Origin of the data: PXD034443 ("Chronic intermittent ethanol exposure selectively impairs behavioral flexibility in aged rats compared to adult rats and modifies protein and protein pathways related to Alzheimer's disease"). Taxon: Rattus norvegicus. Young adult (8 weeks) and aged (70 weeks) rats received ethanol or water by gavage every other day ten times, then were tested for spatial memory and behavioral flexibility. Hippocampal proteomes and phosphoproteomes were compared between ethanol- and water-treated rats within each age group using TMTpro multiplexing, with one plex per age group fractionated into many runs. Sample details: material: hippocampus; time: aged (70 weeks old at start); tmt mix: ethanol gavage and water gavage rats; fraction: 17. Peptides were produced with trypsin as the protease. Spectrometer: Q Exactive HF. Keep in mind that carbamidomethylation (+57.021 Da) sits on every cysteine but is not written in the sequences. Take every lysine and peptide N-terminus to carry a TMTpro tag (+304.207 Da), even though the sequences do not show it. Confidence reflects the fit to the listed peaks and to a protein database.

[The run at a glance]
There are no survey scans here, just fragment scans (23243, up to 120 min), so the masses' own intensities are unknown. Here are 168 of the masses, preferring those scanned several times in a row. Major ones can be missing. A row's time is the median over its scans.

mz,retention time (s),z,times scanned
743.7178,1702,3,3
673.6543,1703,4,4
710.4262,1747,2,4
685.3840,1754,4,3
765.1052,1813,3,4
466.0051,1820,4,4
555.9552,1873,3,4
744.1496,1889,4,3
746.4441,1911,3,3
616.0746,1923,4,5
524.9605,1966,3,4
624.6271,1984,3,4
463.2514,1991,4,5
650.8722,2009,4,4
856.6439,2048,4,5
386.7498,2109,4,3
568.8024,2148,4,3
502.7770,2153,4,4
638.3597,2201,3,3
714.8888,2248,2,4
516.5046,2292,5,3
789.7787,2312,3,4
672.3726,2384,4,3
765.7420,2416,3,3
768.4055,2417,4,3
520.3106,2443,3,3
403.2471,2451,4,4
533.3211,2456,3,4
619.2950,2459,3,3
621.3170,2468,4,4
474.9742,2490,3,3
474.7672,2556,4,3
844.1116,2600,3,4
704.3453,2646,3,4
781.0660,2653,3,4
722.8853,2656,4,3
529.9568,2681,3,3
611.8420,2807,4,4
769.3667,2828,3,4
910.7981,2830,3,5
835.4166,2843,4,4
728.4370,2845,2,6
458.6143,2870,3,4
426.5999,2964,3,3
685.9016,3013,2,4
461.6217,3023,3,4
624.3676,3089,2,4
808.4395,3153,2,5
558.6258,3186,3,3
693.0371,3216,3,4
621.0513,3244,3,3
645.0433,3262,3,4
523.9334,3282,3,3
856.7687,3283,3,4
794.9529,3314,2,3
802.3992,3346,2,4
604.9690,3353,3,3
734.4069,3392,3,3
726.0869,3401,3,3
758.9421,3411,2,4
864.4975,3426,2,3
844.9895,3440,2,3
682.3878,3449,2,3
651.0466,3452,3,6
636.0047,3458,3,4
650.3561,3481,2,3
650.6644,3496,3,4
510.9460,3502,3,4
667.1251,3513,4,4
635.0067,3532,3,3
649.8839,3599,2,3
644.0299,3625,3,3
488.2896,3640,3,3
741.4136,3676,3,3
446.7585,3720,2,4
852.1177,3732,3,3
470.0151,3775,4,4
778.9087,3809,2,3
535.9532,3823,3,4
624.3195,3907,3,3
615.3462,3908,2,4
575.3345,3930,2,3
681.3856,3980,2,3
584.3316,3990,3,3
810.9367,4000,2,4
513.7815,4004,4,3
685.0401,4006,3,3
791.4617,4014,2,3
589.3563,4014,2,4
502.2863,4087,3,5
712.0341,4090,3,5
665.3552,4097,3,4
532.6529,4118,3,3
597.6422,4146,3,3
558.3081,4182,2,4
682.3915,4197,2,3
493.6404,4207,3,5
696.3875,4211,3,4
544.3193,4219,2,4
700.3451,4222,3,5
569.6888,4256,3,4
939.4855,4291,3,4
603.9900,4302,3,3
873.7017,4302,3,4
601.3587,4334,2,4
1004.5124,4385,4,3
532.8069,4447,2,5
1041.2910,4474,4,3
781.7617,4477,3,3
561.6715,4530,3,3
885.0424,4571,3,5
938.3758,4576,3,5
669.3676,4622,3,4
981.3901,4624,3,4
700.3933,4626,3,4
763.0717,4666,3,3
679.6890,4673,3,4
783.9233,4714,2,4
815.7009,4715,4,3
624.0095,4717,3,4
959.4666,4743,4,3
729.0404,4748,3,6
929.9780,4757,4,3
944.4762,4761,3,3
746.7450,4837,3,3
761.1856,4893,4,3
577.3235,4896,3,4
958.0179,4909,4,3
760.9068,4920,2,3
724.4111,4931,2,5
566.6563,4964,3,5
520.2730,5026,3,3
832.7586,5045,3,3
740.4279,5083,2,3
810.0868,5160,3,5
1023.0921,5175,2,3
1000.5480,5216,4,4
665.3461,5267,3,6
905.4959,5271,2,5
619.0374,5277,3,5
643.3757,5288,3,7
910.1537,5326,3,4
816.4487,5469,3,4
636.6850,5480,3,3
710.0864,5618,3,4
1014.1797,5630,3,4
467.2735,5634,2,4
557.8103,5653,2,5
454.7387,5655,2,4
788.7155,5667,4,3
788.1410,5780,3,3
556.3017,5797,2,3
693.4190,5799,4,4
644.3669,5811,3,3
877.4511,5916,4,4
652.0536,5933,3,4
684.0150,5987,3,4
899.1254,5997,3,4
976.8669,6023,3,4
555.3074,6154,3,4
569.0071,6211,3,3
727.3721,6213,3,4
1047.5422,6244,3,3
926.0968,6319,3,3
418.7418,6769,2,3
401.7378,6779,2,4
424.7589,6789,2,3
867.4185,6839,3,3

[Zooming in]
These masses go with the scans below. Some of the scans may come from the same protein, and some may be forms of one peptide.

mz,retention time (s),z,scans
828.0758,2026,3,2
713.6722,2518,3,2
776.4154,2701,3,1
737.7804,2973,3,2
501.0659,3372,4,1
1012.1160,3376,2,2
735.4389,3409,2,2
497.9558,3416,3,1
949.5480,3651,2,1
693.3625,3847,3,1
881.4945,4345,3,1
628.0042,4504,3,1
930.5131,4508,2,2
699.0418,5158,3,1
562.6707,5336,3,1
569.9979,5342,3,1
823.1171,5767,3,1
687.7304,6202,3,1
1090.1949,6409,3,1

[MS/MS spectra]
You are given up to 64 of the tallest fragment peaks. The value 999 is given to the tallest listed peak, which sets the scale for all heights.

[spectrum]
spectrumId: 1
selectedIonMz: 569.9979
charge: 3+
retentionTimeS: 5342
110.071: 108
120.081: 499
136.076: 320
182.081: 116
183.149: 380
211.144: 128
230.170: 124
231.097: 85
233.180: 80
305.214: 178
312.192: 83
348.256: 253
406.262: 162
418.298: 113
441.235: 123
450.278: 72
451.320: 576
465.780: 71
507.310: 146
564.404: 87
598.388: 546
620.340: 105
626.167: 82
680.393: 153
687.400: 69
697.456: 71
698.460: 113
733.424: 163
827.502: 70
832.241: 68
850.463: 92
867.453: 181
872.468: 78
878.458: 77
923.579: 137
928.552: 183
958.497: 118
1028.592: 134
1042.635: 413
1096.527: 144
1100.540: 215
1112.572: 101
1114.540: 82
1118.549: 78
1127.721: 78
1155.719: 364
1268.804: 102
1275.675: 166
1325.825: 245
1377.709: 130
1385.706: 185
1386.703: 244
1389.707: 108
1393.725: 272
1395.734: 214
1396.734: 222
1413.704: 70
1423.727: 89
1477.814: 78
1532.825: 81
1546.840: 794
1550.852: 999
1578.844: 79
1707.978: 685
Fragment matches:
120.081 → F immonium
305.214 → intact tag
418.298 → b1
450.278 → y5^2+
451.320 → y1
680.393 → b3
687.400 → y3
1028.592 → y6
1707.978 → precursor
Peptide call: LFDELVVDK + a sodium ion in place of a proton (+21.982 Da) (site open)
Match probability: 40%
Competing matches: none

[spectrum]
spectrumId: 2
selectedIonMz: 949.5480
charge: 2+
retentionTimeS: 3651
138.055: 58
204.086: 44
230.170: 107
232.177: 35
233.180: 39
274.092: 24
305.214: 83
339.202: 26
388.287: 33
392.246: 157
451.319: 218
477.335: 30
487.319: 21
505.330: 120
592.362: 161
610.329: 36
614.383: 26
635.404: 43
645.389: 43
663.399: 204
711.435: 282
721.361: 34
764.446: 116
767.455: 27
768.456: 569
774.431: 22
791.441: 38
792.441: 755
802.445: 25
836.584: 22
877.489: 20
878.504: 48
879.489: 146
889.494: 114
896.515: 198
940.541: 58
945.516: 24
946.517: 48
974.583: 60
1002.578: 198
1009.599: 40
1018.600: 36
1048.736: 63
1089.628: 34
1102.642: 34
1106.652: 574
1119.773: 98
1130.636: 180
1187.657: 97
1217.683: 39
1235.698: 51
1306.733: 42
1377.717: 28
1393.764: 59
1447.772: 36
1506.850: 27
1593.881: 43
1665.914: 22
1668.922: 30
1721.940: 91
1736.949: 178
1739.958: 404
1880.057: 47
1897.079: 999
Fragment matches:
305.214 → intact tag
339.202 → int. PIQ
392.246 → b1
451.319 → y1
477.335 → a2
487.319 → b2-18
505.330 → b2
592.362 → b3
614.383 → y2
635.404 → a4
645.389 → b4-18
663.399 → b4
711.435 → y3
764.446 → a5
768.456 → y4
774.431 → b5-18
792.441 → b5
879.489 → y5-17
889.494 → b6
896.515 → y5
940.541 → precursor-18^2+
974.583 → a7
1002.578 → b7
1009.599 → y6
1089.628 → y7-17
1102.642 → a8
1106.652 → y7
1130.636 → b8
1187.657 → b9
1217.683 → y8-18
1235.698 → y8
1306.733 → y9
1393.764 → y10
1447.772 → b11
1506.850 → y11
Peptide call: SLSAEPIQGPYK
Match probability: 99%
Competing matches: none

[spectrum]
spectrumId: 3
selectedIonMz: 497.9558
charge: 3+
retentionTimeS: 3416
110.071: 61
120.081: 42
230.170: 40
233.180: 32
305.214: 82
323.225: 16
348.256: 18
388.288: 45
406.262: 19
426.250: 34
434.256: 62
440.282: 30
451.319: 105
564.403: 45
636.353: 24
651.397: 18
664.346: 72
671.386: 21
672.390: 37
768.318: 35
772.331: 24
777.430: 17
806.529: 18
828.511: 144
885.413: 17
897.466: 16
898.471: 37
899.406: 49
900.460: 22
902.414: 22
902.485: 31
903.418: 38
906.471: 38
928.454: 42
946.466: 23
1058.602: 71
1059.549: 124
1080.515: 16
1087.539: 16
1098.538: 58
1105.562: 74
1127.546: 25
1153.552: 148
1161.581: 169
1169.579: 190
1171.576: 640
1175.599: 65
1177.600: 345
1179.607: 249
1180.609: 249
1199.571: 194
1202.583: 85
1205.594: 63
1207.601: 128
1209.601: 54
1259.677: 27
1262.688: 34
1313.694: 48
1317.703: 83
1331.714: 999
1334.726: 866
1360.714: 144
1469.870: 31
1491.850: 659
Fragment matches:
305.214 → intact tag
406.262 → a1
434.256 → b1
451.319 → y1
564.403 → y2
636.353 → a3
664.346 → b3
777.430 → b4
828.511 → y4
900.460 → a5
928.454 → b5
1058.602 → y6
1491.850 → precursor
Peptide call: ETELELK plus a sodium ion in place of a proton (+21.982 Da), site not determined
Match probability: 40%
Competing matches: none

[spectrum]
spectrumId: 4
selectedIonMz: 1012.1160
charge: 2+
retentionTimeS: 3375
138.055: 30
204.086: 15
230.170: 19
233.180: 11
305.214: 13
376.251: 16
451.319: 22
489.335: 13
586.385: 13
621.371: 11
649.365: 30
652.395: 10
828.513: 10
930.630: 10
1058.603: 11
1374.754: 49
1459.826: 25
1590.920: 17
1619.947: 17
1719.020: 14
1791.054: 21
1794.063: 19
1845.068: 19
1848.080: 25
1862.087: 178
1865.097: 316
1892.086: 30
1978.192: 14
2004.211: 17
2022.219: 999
Fragment matches:
305.214 → intact tag
451.319 → y1
828.513 → y4
1058.603 → y6
1459.826 → b7
1619.947 → y8
Peptide call: VKETELELK and a sodium ion in place of a proton (+21.982 Da), position not fixed by the fragments
Match probability: 40%
Competing matches: none

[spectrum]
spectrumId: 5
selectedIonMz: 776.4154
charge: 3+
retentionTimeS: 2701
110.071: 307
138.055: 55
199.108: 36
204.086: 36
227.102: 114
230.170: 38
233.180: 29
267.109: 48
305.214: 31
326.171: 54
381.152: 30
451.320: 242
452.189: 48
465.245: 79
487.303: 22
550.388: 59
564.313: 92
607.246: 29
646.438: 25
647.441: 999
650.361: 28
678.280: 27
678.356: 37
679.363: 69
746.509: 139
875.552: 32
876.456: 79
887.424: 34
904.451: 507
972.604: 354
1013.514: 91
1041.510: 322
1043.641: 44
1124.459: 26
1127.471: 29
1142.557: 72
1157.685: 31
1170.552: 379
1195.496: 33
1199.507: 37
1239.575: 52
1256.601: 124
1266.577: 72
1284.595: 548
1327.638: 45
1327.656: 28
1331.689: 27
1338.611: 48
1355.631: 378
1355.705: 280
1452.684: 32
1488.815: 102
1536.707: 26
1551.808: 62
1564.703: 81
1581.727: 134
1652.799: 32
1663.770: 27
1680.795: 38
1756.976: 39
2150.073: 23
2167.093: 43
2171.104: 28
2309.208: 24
Fragment matches:
110.071 → H immonium
199.108 → int. PE-28
227.102 → int. PE
267.109 → int. EH
305.214 → intact tag
326.171 → int. PEV
381.152 → int. HEN
451.320 → y1
452.189 → int. HENA
465.245 → b1
550.388 → y2
564.313 → b2
607.246 → int. PEHEN
647.441 → y3
650.361 → a3
678.280 → int. PEHENA
678.356 → b3
746.509 → y4
875.552 → y5
876.456 → a5
887.424 → b5-17
904.451 → b5
972.604 → y6
1013.514 → a6
1041.510 → b6
1043.641 → y7
1142.557 → a7
1157.685 → y8
1170.552 → b7
1256.601 → a8
1266.577 → b8-18
1284.595 → b8
1327.638 → a9
1338.611 → b9-17
1355.631 → b9
1452.684 → b10
1564.703 → b11-17
1581.727 → b11
1652.799 → a12
1663.770 → b12-17
1680.795 → b12
Peptide call: CVNPEHENAPEVPVK
Match probability: 99%
Competing matches: none

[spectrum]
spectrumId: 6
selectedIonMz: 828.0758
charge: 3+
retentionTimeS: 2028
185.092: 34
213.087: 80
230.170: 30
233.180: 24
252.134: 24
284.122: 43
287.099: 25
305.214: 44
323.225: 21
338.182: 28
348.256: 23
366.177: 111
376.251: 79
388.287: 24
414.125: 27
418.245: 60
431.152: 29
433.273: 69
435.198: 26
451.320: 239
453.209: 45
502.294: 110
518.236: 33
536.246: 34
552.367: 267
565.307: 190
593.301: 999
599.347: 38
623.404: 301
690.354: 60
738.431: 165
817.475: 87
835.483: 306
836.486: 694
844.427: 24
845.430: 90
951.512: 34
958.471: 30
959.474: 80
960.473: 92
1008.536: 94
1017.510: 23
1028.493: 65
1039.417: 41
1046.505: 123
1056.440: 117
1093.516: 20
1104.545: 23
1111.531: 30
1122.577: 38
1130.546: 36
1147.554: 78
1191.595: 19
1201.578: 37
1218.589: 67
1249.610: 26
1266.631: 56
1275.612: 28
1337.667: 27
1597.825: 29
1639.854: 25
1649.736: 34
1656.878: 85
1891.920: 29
Fragment matches:
185.092 → int. DP-28
213.087 → int. DP
252.134 → int. PPG
284.122 → int. PDA
287.099 → int. NGD
305.214 → intact tag
348.256 → a1
366.177 → int. PPGN
376.251 → b1
418.245 → y5^2+
433.273 → b2
451.320 → y1
453.209 → int. PPGNS
552.367 → y2
565.307 → a3
593.301 → b3
623.404 → y3
690.354 → b4
738.431 → y4
817.475 → y5-18
835.483 → y5
844.427 → b6
958.471 → b7
1104.545 → y8-17
Peptide call: AGCPPGNSTAGSNGDPDATK
Match probability: 99%
Competing matches: none

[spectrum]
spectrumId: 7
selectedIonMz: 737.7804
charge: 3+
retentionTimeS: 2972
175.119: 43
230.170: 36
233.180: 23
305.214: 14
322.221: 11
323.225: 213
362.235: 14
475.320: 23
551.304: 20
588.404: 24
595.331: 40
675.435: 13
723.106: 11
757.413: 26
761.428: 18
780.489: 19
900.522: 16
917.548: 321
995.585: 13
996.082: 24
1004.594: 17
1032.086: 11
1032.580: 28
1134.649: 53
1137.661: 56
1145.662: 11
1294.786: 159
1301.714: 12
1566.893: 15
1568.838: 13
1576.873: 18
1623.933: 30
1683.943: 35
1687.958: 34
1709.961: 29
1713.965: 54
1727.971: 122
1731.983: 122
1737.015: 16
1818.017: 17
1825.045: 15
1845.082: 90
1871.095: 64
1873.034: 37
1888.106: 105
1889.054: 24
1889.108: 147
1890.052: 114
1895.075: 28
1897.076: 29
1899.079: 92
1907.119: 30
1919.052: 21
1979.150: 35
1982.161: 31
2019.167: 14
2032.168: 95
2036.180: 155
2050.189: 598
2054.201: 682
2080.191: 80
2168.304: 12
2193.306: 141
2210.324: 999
Fragment matches: nothing assigned
Peptide call: unknown

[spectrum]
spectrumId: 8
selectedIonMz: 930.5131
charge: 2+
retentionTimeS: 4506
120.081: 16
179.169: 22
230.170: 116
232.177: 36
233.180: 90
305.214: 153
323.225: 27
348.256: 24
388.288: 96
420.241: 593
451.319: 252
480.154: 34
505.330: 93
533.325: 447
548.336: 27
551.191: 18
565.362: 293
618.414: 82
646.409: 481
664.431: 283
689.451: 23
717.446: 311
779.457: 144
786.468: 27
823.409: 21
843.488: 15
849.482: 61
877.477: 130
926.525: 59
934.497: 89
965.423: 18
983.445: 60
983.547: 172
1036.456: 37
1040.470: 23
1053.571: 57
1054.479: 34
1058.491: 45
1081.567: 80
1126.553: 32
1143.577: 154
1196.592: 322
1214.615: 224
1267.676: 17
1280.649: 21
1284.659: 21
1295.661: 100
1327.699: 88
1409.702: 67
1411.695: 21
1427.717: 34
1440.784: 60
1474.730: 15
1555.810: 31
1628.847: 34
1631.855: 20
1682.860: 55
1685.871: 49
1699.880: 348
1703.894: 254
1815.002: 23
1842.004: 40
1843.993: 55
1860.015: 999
Fragment matches:
120.081 → F immonium
305.214 → intact tag
420.241 → b1
451.319 → y1
480.154 → int. CGFD
505.330 → a2
533.325 → b2
548.336 → y2-17
565.362 → y2
618.414 → a3
646.409 → b3
664.431 → y3
689.451 → a4
717.446 → b4
779.457 → y4
849.482 → a5
877.477 → b5
926.525 → y5
934.497 → b6
983.547 → y6
1053.571 → a7
1081.567 → b7
1126.553 → y7-17
1143.577 → y7
1196.592 → b8
1214.615 → y8
1295.661 → b9
1327.699 → y9
1409.702 → b10
1440.784 → y10
1860.015 → precursor
Peptide call: DIIACGFDVNK
Match probability: 99%
Competing matches: none

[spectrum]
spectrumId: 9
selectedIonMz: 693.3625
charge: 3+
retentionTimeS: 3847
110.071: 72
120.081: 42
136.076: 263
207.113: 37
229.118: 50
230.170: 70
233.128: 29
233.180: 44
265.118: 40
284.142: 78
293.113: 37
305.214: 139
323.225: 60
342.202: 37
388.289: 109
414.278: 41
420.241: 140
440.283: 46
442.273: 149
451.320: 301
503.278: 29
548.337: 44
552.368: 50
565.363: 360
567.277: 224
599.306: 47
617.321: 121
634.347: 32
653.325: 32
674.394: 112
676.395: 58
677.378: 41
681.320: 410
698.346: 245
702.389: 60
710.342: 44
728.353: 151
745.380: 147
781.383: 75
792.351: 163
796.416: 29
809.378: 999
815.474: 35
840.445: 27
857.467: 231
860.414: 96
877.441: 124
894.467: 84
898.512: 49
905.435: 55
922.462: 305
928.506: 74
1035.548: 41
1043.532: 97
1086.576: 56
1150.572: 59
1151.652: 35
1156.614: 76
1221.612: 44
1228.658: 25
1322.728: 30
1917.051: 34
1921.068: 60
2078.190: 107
Fragment matches:
136.076 → Y immonium
229.118 → int. LD
265.118 → int. YE-28
293.113 → int. YE
305.214 → intact tag
342.202 → int. ILD
420.241 → b1
451.320 → y1
503.278 → b2-64
548.337 → y2-17
565.363 → y2
567.277 → b2
617.321 → b3-64
653.325 → a3
676.395 → y3-18
677.378 → y3-17
681.320 → b3
745.380 → b4-64
781.383 → a4
792.351 → b4-17
809.378 → b4
840.445 → y4-17
857.467 → y4
894.467 → a5
905.435 → b5-17
922.462 → b5
928.506 → y5
1035.548 → b6
1043.532 → y6
1086.576 → b7-64
1150.572 → b7
1156.614 → y7
1221.612 → b8
Peptide call: DM[+15.9949]NQILDAYENK
Match probability: 99%
Competing matches: none

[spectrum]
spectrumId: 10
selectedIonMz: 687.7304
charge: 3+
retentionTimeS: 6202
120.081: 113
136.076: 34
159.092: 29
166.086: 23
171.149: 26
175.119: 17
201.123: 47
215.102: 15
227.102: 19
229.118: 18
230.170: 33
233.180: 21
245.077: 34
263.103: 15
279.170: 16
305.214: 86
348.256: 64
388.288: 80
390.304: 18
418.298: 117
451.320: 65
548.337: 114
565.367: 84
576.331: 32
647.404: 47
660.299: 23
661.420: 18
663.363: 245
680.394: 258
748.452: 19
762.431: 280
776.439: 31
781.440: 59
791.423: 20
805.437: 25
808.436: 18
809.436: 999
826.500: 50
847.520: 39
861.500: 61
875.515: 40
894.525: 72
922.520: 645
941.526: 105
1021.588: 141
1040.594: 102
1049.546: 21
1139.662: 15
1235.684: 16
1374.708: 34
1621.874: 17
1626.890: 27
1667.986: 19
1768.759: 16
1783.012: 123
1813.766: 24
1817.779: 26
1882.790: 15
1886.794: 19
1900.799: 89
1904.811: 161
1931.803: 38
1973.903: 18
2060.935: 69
Fragment matches:
120.081 → F immonium
166.086 → y1
201.123 → int. DL-28
215.102 → int. VD
229.118 → int. DL
245.077 → int. DE
263.103 → int. FD
279.170 → y2
305.214 → intact tag
390.304 → a1
418.298 → b1
548.337 → int. DK
565.367 → b2
647.404 → int. VDK
661.420 → int. KDL
663.363 → int. DKD
680.394 → b3
762.431 → int. VDKD
781.440 → a4
791.423 → b4-18
809.436 → b4
826.500 → y4
894.525 → a5
922.520 → b5
941.526 → y5
1021.588 → b6
1040.594 → y6
1139.662 → y7
1235.684 → b8
1667.986 → b9
1783.012 → b10
Peptide call: LFDELVVDKDLF
Match probability: 99%
Competing matches: none

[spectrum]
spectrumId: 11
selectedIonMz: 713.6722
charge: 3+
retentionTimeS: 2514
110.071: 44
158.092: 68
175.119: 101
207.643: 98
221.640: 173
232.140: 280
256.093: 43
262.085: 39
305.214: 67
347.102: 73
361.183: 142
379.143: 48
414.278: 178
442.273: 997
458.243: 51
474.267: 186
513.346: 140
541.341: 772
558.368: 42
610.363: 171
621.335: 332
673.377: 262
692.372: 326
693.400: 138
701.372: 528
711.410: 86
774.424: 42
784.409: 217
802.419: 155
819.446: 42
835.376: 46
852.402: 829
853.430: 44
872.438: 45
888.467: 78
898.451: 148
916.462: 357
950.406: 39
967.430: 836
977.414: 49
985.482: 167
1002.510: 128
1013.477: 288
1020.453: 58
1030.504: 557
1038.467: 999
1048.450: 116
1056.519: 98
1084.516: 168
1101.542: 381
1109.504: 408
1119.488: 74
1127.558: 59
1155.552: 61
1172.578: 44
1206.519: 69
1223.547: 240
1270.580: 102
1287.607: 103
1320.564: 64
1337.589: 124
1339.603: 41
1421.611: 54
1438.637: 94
Fragment matches:
110.071 → H immonium
158.092 → y1-17
175.119 → y1
221.640 → b1^2+
232.140 → y2
262.085 → int. CT
305.214 → intact tag
347.102 → int. ADC
361.183 → y3
379.143 → int. CAF
414.278 → a1
442.273 → b1
474.267 → y4
513.346 → a2
541.341 → b2
621.335 → y5
673.377 → a3
692.372 → y6
701.372 → b3
774.424 → a4
784.409 → b4-18
802.419 → b4
835.376 → y7-17
852.402 → y7
888.467 → a5
898.451 → b5-18
916.462 → b5
950.406 → y8-17
967.430 → y8
1002.510 → a6
1013.477 → b6-17
1020.453 → y9-18
1030.504 → b6
1038.467 → y9
1084.516 → b7-17
1101.542 → b7
1109.504 → y10
1155.552 → b8-17
1172.578 → b8
1206.519 → y11-17
1223.547 → y11
1270.580 → b9-17
1287.607 → b9
1320.564 → y12-17
1337.589 → y12
1421.611 → y13-17
1438.637 → y13
Peptide call: HVCTNNAADCAFLEGR
Match probability: 99%
Competing matches: none

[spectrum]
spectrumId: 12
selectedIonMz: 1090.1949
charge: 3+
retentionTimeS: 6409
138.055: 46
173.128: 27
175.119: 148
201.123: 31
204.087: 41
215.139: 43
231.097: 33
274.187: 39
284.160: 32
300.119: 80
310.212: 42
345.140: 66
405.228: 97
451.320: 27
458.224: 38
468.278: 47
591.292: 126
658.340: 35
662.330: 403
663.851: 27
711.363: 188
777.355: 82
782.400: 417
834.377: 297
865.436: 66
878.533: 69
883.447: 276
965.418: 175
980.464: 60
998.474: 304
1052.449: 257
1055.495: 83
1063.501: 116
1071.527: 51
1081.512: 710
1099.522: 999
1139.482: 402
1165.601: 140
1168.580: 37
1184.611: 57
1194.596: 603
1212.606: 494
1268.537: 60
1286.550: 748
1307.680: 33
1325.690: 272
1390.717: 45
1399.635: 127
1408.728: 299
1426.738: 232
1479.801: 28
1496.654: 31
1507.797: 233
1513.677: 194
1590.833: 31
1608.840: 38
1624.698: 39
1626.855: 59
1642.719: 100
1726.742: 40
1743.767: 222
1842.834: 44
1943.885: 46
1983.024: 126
Fragment matches:
173.128 → int. TV-28
175.119 → y1
201.123 → int. TV
215.139 → int. TI
231.097 → int. TE
274.187 → y2
345.140 → int. TEN
405.228 → y3
458.224 → int. TENI
468.278 → b1
591.292 → y5
662.330 → y6
711.363 → b3
777.355 → y7
782.400 → b4
834.377 → y8
865.436 → b5-18
883.447 → b5
965.418 → y9
980.464 → b6-18
998.474 → b6
1052.449 → y10
1071.527 → a7
1081.512 → b7-18
1099.522 → b7
1139.482 → y11
1184.611 → a8
1194.596 → b8-18
1212.606 → b8
1268.537 → y12-18
1286.550 → y12
1307.680 → b9-18
1325.690 → b9
1399.635 → y13
1408.728 → b10-18
1426.738 → b10
1496.654 → y14-17
1507.797 → b11-18
1513.677 → y14
1608.840 → b12-18
1624.698 → y15-18
1626.855 → b12
1642.719 → y15
1726.742 → y16-17
1743.767 → y16
1842.834 → y17
1943.885 → y18
1983.024 → b15
Peptide call: YDQATDTILTVTENIFSSMGDAGEMVR
Match probability: 99%
Competing matches: none

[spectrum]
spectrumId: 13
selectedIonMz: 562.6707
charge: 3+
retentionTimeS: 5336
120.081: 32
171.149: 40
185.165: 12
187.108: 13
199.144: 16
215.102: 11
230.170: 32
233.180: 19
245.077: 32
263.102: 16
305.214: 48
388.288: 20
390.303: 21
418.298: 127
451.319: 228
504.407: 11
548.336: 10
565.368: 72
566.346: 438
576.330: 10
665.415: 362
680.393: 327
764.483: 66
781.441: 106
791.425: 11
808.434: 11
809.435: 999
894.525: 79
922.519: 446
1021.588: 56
Against scan 10, this peptide measures about 375.18 Da lighter. The peaks in common include that scan's b1, b2, b3, b4, b5 and b6. Moved by the same mass: that scan's y4 to 451.319 (y1 here), y5 to 566.346 (y2 here), y6 to 665.415 (y3 here), y7 to 764.483 (y4 here).
Fragment matches:
120.081 → F immonium
171.149 → int. VV-28
187.108 → int. VD-28
199.144 → int. VV
215.102 → int. VD
245.077 → int. DE
263.102 → int. FD
305.214 → intact tag
390.303 → a1
418.298 → b1
451.319 → y1
548.336 → y2-18
565.368 → b2
566.346 → y2
665.415 → y3
680.393 → b3
764.483 → y4
781.441 → a4
791.425 → b4-18
809.435 → b4
894.525 → a5
922.519 → b5
1021.588 → b6
Peptide call: LFDELVVDK
Match probability: 99%
Competing matches: none

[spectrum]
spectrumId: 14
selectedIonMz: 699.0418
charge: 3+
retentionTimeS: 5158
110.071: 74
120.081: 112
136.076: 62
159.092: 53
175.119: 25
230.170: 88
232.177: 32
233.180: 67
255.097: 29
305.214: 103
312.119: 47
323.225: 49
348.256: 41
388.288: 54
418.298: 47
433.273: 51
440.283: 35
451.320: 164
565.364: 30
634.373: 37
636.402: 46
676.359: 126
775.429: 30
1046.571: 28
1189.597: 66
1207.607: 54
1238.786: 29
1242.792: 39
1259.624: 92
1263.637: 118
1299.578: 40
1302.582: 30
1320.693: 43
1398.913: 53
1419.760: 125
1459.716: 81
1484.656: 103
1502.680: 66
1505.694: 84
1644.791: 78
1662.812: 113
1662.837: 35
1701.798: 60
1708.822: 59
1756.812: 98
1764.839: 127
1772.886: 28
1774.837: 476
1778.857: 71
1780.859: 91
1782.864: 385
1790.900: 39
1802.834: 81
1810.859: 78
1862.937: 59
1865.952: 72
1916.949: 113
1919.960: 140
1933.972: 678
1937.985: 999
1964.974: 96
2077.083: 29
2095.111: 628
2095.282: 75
Fragment matches:
120.081 → F immonium
305.214 → intact tag
433.273 → b1
451.320 → y1
565.364 → y2
636.402 → y3
676.359 → b3
775.429 → b4
1189.597 → y7-18
1207.607 → y7
1320.693 → y8
1419.760 → y9
1459.716 → b9
1644.791 → b11
1662.837 → y11
2095.111 → precursor
Peptide call: QQDVLCFLEANK plus a sodium ion in place of a proton (+21.982 Da), site not determined
Match probability: 40%
Competing matches: none

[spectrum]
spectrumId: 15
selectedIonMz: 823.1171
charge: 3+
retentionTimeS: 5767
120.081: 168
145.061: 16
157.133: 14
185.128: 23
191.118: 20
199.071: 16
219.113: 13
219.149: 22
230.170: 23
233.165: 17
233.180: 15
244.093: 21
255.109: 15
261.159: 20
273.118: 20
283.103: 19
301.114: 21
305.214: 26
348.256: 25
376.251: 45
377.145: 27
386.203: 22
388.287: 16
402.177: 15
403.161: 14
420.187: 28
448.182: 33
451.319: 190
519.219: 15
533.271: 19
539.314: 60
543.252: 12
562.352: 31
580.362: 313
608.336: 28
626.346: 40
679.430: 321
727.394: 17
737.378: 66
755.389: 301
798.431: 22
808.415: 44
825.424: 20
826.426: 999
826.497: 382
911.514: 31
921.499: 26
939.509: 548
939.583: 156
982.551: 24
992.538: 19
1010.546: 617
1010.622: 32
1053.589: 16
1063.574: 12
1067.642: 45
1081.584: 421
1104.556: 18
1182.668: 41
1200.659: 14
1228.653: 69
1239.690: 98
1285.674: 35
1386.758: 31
Fragment matches:
120.081 → F immonium
157.133 → int. AL-28
185.128 → int. AL
191.118 → int. AF-28
219.113 → int. AF
233.165 → int. LF-28
244.093 → int. N[+0.9840]GA
261.159 → int. LF
301.114 → int. GN[+0.9840]GA
305.214 → intact tag
348.256 → a1
376.251 → b1
377.145 → int. FGN[+0.9840]G
451.319 → y1
539.314 → b2
562.352 → y2-18
580.362 → y2
608.336 → b3-18
626.346 → b3
679.430 → y3
727.394 → a4
737.378 → b4-18
755.389 → b4
798.431 → a5
808.415 → b5-18
826.426 → b5
826.497 → y4
911.514 → a6
921.499 → y15^2+
939.509 → b6
939.583 → y5
982.551 → a7
992.538 → b7-18
1010.546 → b7
1010.622 → y6
1053.589 → a8
1063.574 → b8-18
1067.642 → y7
1081.584 → b8
1182.668 → y8
1200.659 → a9
1228.653 → b9
1239.690 → y9
1285.674 → b10
1386.758 → y10
Peptide call: AYSEALAAFGN[+0.9840]GALFVEK
Match probability: 99%
Competing matches: none

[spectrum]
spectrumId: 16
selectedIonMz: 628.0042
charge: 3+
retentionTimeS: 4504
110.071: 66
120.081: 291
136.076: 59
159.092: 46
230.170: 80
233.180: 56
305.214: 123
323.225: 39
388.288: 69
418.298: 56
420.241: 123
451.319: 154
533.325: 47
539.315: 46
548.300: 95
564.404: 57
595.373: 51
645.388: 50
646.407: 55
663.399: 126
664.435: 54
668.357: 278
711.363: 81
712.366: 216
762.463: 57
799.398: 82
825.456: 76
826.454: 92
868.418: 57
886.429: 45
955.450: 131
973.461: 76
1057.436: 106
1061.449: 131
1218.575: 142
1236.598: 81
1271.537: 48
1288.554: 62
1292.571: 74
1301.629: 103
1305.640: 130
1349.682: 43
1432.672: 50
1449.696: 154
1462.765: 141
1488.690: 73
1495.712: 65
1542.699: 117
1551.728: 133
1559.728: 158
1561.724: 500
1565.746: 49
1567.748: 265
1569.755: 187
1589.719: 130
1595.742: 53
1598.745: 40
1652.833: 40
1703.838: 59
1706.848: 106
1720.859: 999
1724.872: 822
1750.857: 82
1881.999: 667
Fragment matches:
120.081 → F immonium
305.214 → intact tag
420.241 → b1
451.319 → y1
533.325 → b2
646.407 → b3
664.435 → y3
1218.575 → b8
1236.598 → y8
1349.682 → y9
1462.765 → y10
1881.999 → precursor
Peptide call: DIIACGFDVNK plus a sodium ion in place of a proton (+21.982 Da), site not determined
Match probability: 40%
Competing matches: none

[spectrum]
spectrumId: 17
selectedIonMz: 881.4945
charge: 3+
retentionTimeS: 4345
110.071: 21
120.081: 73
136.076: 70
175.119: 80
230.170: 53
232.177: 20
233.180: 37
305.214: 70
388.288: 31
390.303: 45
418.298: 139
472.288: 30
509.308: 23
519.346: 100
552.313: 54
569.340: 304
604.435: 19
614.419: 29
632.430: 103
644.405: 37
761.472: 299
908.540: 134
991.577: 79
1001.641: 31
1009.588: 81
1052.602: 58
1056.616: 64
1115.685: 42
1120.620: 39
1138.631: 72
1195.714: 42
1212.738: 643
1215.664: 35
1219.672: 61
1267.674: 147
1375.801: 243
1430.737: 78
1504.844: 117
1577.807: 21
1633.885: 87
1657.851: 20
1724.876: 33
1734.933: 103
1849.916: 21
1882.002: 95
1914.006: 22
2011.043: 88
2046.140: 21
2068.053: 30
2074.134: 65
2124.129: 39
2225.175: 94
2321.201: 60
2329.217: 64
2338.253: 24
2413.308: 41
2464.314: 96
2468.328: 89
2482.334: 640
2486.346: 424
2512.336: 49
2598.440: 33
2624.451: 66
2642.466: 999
Fragment matches:
120.081 → F immonium
136.076 → Y immonium
175.119 → y1
305.214 → intact tag
390.303 → a1
418.298 → b1
472.288 → y4
519.346 → b2
552.313 → y5-17
569.340 → y5
604.435 → a3
614.419 → b3-18
632.430 → b3
644.405 → int. PNK
761.472 → b4
908.540 → b5
991.577 → b6-18
1001.641 → y6
1009.588 → b6
1115.685 → y7
1120.620 → b7-18
1138.631 → b7
1195.714 → y8-17
1212.738 → y8
1267.674 → b8
1375.801 → y9
1430.737 → b9
1504.844 → y10
1633.885 → y11
1734.933 → y12
1882.002 → y13
2011.043 → y14
2046.140 → a12
2074.134 → b12
2124.129 → y15
2225.175 → y16
2642.466 → precursor
Peptide call: LTIEFTEEYPNKPPTVR
Match probability: 99%
Competing matches: none

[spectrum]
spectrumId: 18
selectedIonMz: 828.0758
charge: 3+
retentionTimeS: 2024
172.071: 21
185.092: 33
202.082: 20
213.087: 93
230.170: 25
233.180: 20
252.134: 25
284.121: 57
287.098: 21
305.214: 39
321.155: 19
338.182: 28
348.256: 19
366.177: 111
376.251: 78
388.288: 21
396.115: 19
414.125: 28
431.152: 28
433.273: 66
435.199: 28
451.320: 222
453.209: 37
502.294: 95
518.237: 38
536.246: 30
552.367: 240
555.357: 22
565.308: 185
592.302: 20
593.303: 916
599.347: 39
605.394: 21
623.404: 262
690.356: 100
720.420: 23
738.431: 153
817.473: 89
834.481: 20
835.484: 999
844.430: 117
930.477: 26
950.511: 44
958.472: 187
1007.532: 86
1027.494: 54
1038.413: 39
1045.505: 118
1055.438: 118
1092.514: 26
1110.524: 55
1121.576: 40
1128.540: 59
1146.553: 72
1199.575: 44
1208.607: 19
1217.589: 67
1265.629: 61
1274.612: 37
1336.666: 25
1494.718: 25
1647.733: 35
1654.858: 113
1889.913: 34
The same precursor as scan 6 and at about the same time. Recurring here: scan 6's b4, b6, b7, y1, y2, y3, y4 and y5.
Fragment matches:
172.071 → int. GN
185.092 → int. DP-28
202.082 → int. NS
213.087 → int. DP
252.134 → int. PPG
284.121 → int. PDA
287.098 → int. NGD
305.214 → intact tag
348.256 → a1
366.177 → int. PPGN
376.251 → b1
433.273 → b2
451.320 → y1
453.209 → int. PPGNS
552.367 → y2
565.308 → a3
593.303 → b3
605.394 → y3-18
623.404 → y3
690.356 → b4
720.420 → y4-18
738.431 → y4
817.473 → y5-18
835.484 → y5
844.430 → b6
930.477 → a7
950.511 → y6
958.472 → b7
1007.532 → y7
1027.494 → b8-18
1045.505 → b8
1121.576 → y8
1128.540 → b9-18
1146.553 → b9
1199.575 → b10-18
1208.607 → y9
1217.589 → b10
1265.629 → y10
1274.612 → b11
1336.666 → y11
1647.733 → b15
1889.913 → y17
Peptide call: AGCPPGNSTAGSNGDPDATK
Match probability: 99%
Competing matches: none

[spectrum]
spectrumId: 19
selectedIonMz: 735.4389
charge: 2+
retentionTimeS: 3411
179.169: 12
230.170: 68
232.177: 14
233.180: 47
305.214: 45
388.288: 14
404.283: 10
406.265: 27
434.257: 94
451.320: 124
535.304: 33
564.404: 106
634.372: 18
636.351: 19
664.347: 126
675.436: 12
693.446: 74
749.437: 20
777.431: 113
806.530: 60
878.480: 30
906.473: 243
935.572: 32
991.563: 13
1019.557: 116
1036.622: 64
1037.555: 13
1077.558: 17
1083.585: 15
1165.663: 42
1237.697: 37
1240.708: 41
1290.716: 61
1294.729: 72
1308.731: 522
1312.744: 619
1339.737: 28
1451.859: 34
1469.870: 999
Fragment matches:
305.214 → intact tag
406.265 → a1
434.257 → b1
451.320 → y1
535.304 → b2
564.404 → y2
636.351 → a3
664.347 → b3
675.436 → y3-18
693.446 → y3
749.437 → a4
777.431 → b4
806.530 → y4
878.480 → a5
906.473 → b5
935.572 → y5
991.563 → a6
1019.557 → b6
1036.622 → y6
1469.870 → precursor
Peptide call: ETELELK
Match probability: 99%
Competing matches: none

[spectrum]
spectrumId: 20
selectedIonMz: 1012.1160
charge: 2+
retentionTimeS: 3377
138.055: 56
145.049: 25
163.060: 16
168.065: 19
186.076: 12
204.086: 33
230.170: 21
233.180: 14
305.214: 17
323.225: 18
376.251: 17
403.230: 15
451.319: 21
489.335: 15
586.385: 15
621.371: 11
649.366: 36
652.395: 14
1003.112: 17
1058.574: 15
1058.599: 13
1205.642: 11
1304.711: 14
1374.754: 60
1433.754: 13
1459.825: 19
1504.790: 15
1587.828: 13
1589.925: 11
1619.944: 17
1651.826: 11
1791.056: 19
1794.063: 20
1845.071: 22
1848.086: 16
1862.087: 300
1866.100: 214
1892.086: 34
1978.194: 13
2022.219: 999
Fragment matches:
305.214 → intact tag
451.319 → y1
1003.112 → precursor-18^2+
1058.599 → y6
1459.825 → b7
1619.944 → y8
Peptide call: VKETELELK with a sodium ion in place of a proton (+21.982 Da); the site is not settled
Match probability: 40%
Competing matches: none

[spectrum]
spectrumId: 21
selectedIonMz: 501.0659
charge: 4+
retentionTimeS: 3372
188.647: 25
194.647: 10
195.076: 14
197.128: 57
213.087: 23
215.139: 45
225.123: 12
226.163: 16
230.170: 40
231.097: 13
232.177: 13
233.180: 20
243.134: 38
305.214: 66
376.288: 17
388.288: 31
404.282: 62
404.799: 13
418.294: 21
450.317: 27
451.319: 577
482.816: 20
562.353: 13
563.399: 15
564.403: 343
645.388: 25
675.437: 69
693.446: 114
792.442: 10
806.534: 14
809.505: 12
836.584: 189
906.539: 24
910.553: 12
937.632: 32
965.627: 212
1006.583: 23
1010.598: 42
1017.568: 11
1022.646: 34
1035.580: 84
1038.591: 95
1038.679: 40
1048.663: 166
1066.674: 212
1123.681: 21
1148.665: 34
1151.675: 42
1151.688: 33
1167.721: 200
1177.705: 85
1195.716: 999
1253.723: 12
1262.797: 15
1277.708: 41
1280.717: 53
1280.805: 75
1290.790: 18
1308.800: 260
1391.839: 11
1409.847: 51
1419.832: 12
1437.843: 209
Against scan 19, this peptide measures about 531.37 Da heavier. The peaks in common include that scan's y1, y2, y3 and y4. Shifted by that mass: that scan's b1 to 965.627 (b3 here), b2 to 1066.674 (b4 here), b3 to 1195.716 (b5 here), b4 to 1308.800 (b6 here), b5 to 1437.843 (b7 here).
Fragment matches:
213.087 → int. ET-18
215.139 → int. EL-28
225.123 → int. EL-18
226.163 → y1^2+
231.097 → int. ET
243.134 → int. EL
305.214 → intact tag
376.288 → a1
404.282 → b1
451.319 → y1
562.353 → int. KE
564.403 → y2
675.437 → y3-18
693.446 → y3
792.442 → int. KETE
806.534 → y4
836.584 → b2
937.632 → a3
965.627 → b3
1038.679 → a4
1048.663 → b4-18
1066.674 → b4
1167.721 → a5
1177.705 → b5-18
1195.716 → b5
1280.805 → a6
1290.790 → b6-18
1308.800 → b6
1409.847 → a7
1419.832 → b7-18
1437.843 → b7
Peptide call: VKETELELK
Match probability: 99%
Competing matches: none

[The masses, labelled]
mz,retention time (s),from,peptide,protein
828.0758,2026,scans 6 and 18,AGCPPGNSTAGSNGDPDATK,Wars1
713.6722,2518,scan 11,HVCTNNAADCAFLEGR,Plxna1
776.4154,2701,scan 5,CVNPEHENAPEVPVK,Plxna1
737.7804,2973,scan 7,unassigned,-
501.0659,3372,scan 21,VKETELELK,Septin8
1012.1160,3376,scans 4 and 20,"VKETELELK, carrying a sodium ion in place of a proton (+21.982 Da) at an undetermined site (only a guess)","Septin8, if the peptide is right"
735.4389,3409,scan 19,ETELELK,Septin8
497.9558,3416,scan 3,"ETELELK plus a sodium ion in place of a proton (+21.982 Da), site not determined (only a guess)","Septin8, if the peptide is right"
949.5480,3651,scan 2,SLSAEPIQGPYK,A1i3 (or a close relative)
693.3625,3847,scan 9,DM[+15.9949]NQILDAYENK,Wars1
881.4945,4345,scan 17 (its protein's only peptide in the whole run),LTIEFTEEYPNKPPTVR,Ube2a (rests on one peptide)
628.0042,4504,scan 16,DIIACGFDVNK with a sodium ion in place of a proton (+21.982 Da); the site is not settled (only a guess),"Wars1, if the peptide is right"
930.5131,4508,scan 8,DIIACGFDVNK,Wars1
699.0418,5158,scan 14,"QQDVLCFLEANK, carrying a sodium ion in place of a proton (+21.982 Da) at an undetermined site (only a guess)","Sh3bgrl, if the peptide is right"
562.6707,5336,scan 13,LFDELVVDK,A1i3 (or a close relative)
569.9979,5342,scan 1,"LFDELVVDK plus a sodium ion in place of a proton (+21.982 Da), site not determined (only a guess)","A1i3 (or a close relative), if the peptide is right"
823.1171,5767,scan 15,AYSEALAAFGN[+0.9840]GALFVEK,Pc
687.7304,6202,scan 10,LFDELVVDKDLF,A1i3 (or a close relative)
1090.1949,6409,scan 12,YDQATDTILTVTENIFSSMGDAGEMVR,Tln1

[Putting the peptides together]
- Scans 2, 10 and 13: 3 peptides of Alpha-1-inhibitor 3 (A1i3, P14046). These scans cover residues 73-84 and 193-204 of its 1477 residues. Each could also come from a close relative. Scan 1 may belong here too.
- Scans 5 and 11: 2 peptides of Plexin-A1 (Plxna1, A0A8I6AGW9). These scans cover residues 783-798 and 1606-1620 of its 1995 residues.
- Scans 6, 8, 9 and 18: 3 peptides of Tryptophan--tRNA ligase, cytoplasmic (Wars1, Q6P7B0). These scans cover residues 64-83, 146-157 and 225-235 of its 481 residues. Scan 16 may belong here too.
- Scans 19 and 21: 2 peptides of Septin-8 (Septin8, B0BNF1). These scans cover residues 352-360 of its 442 residues. Scans 3, 4 and 20 may belong here too.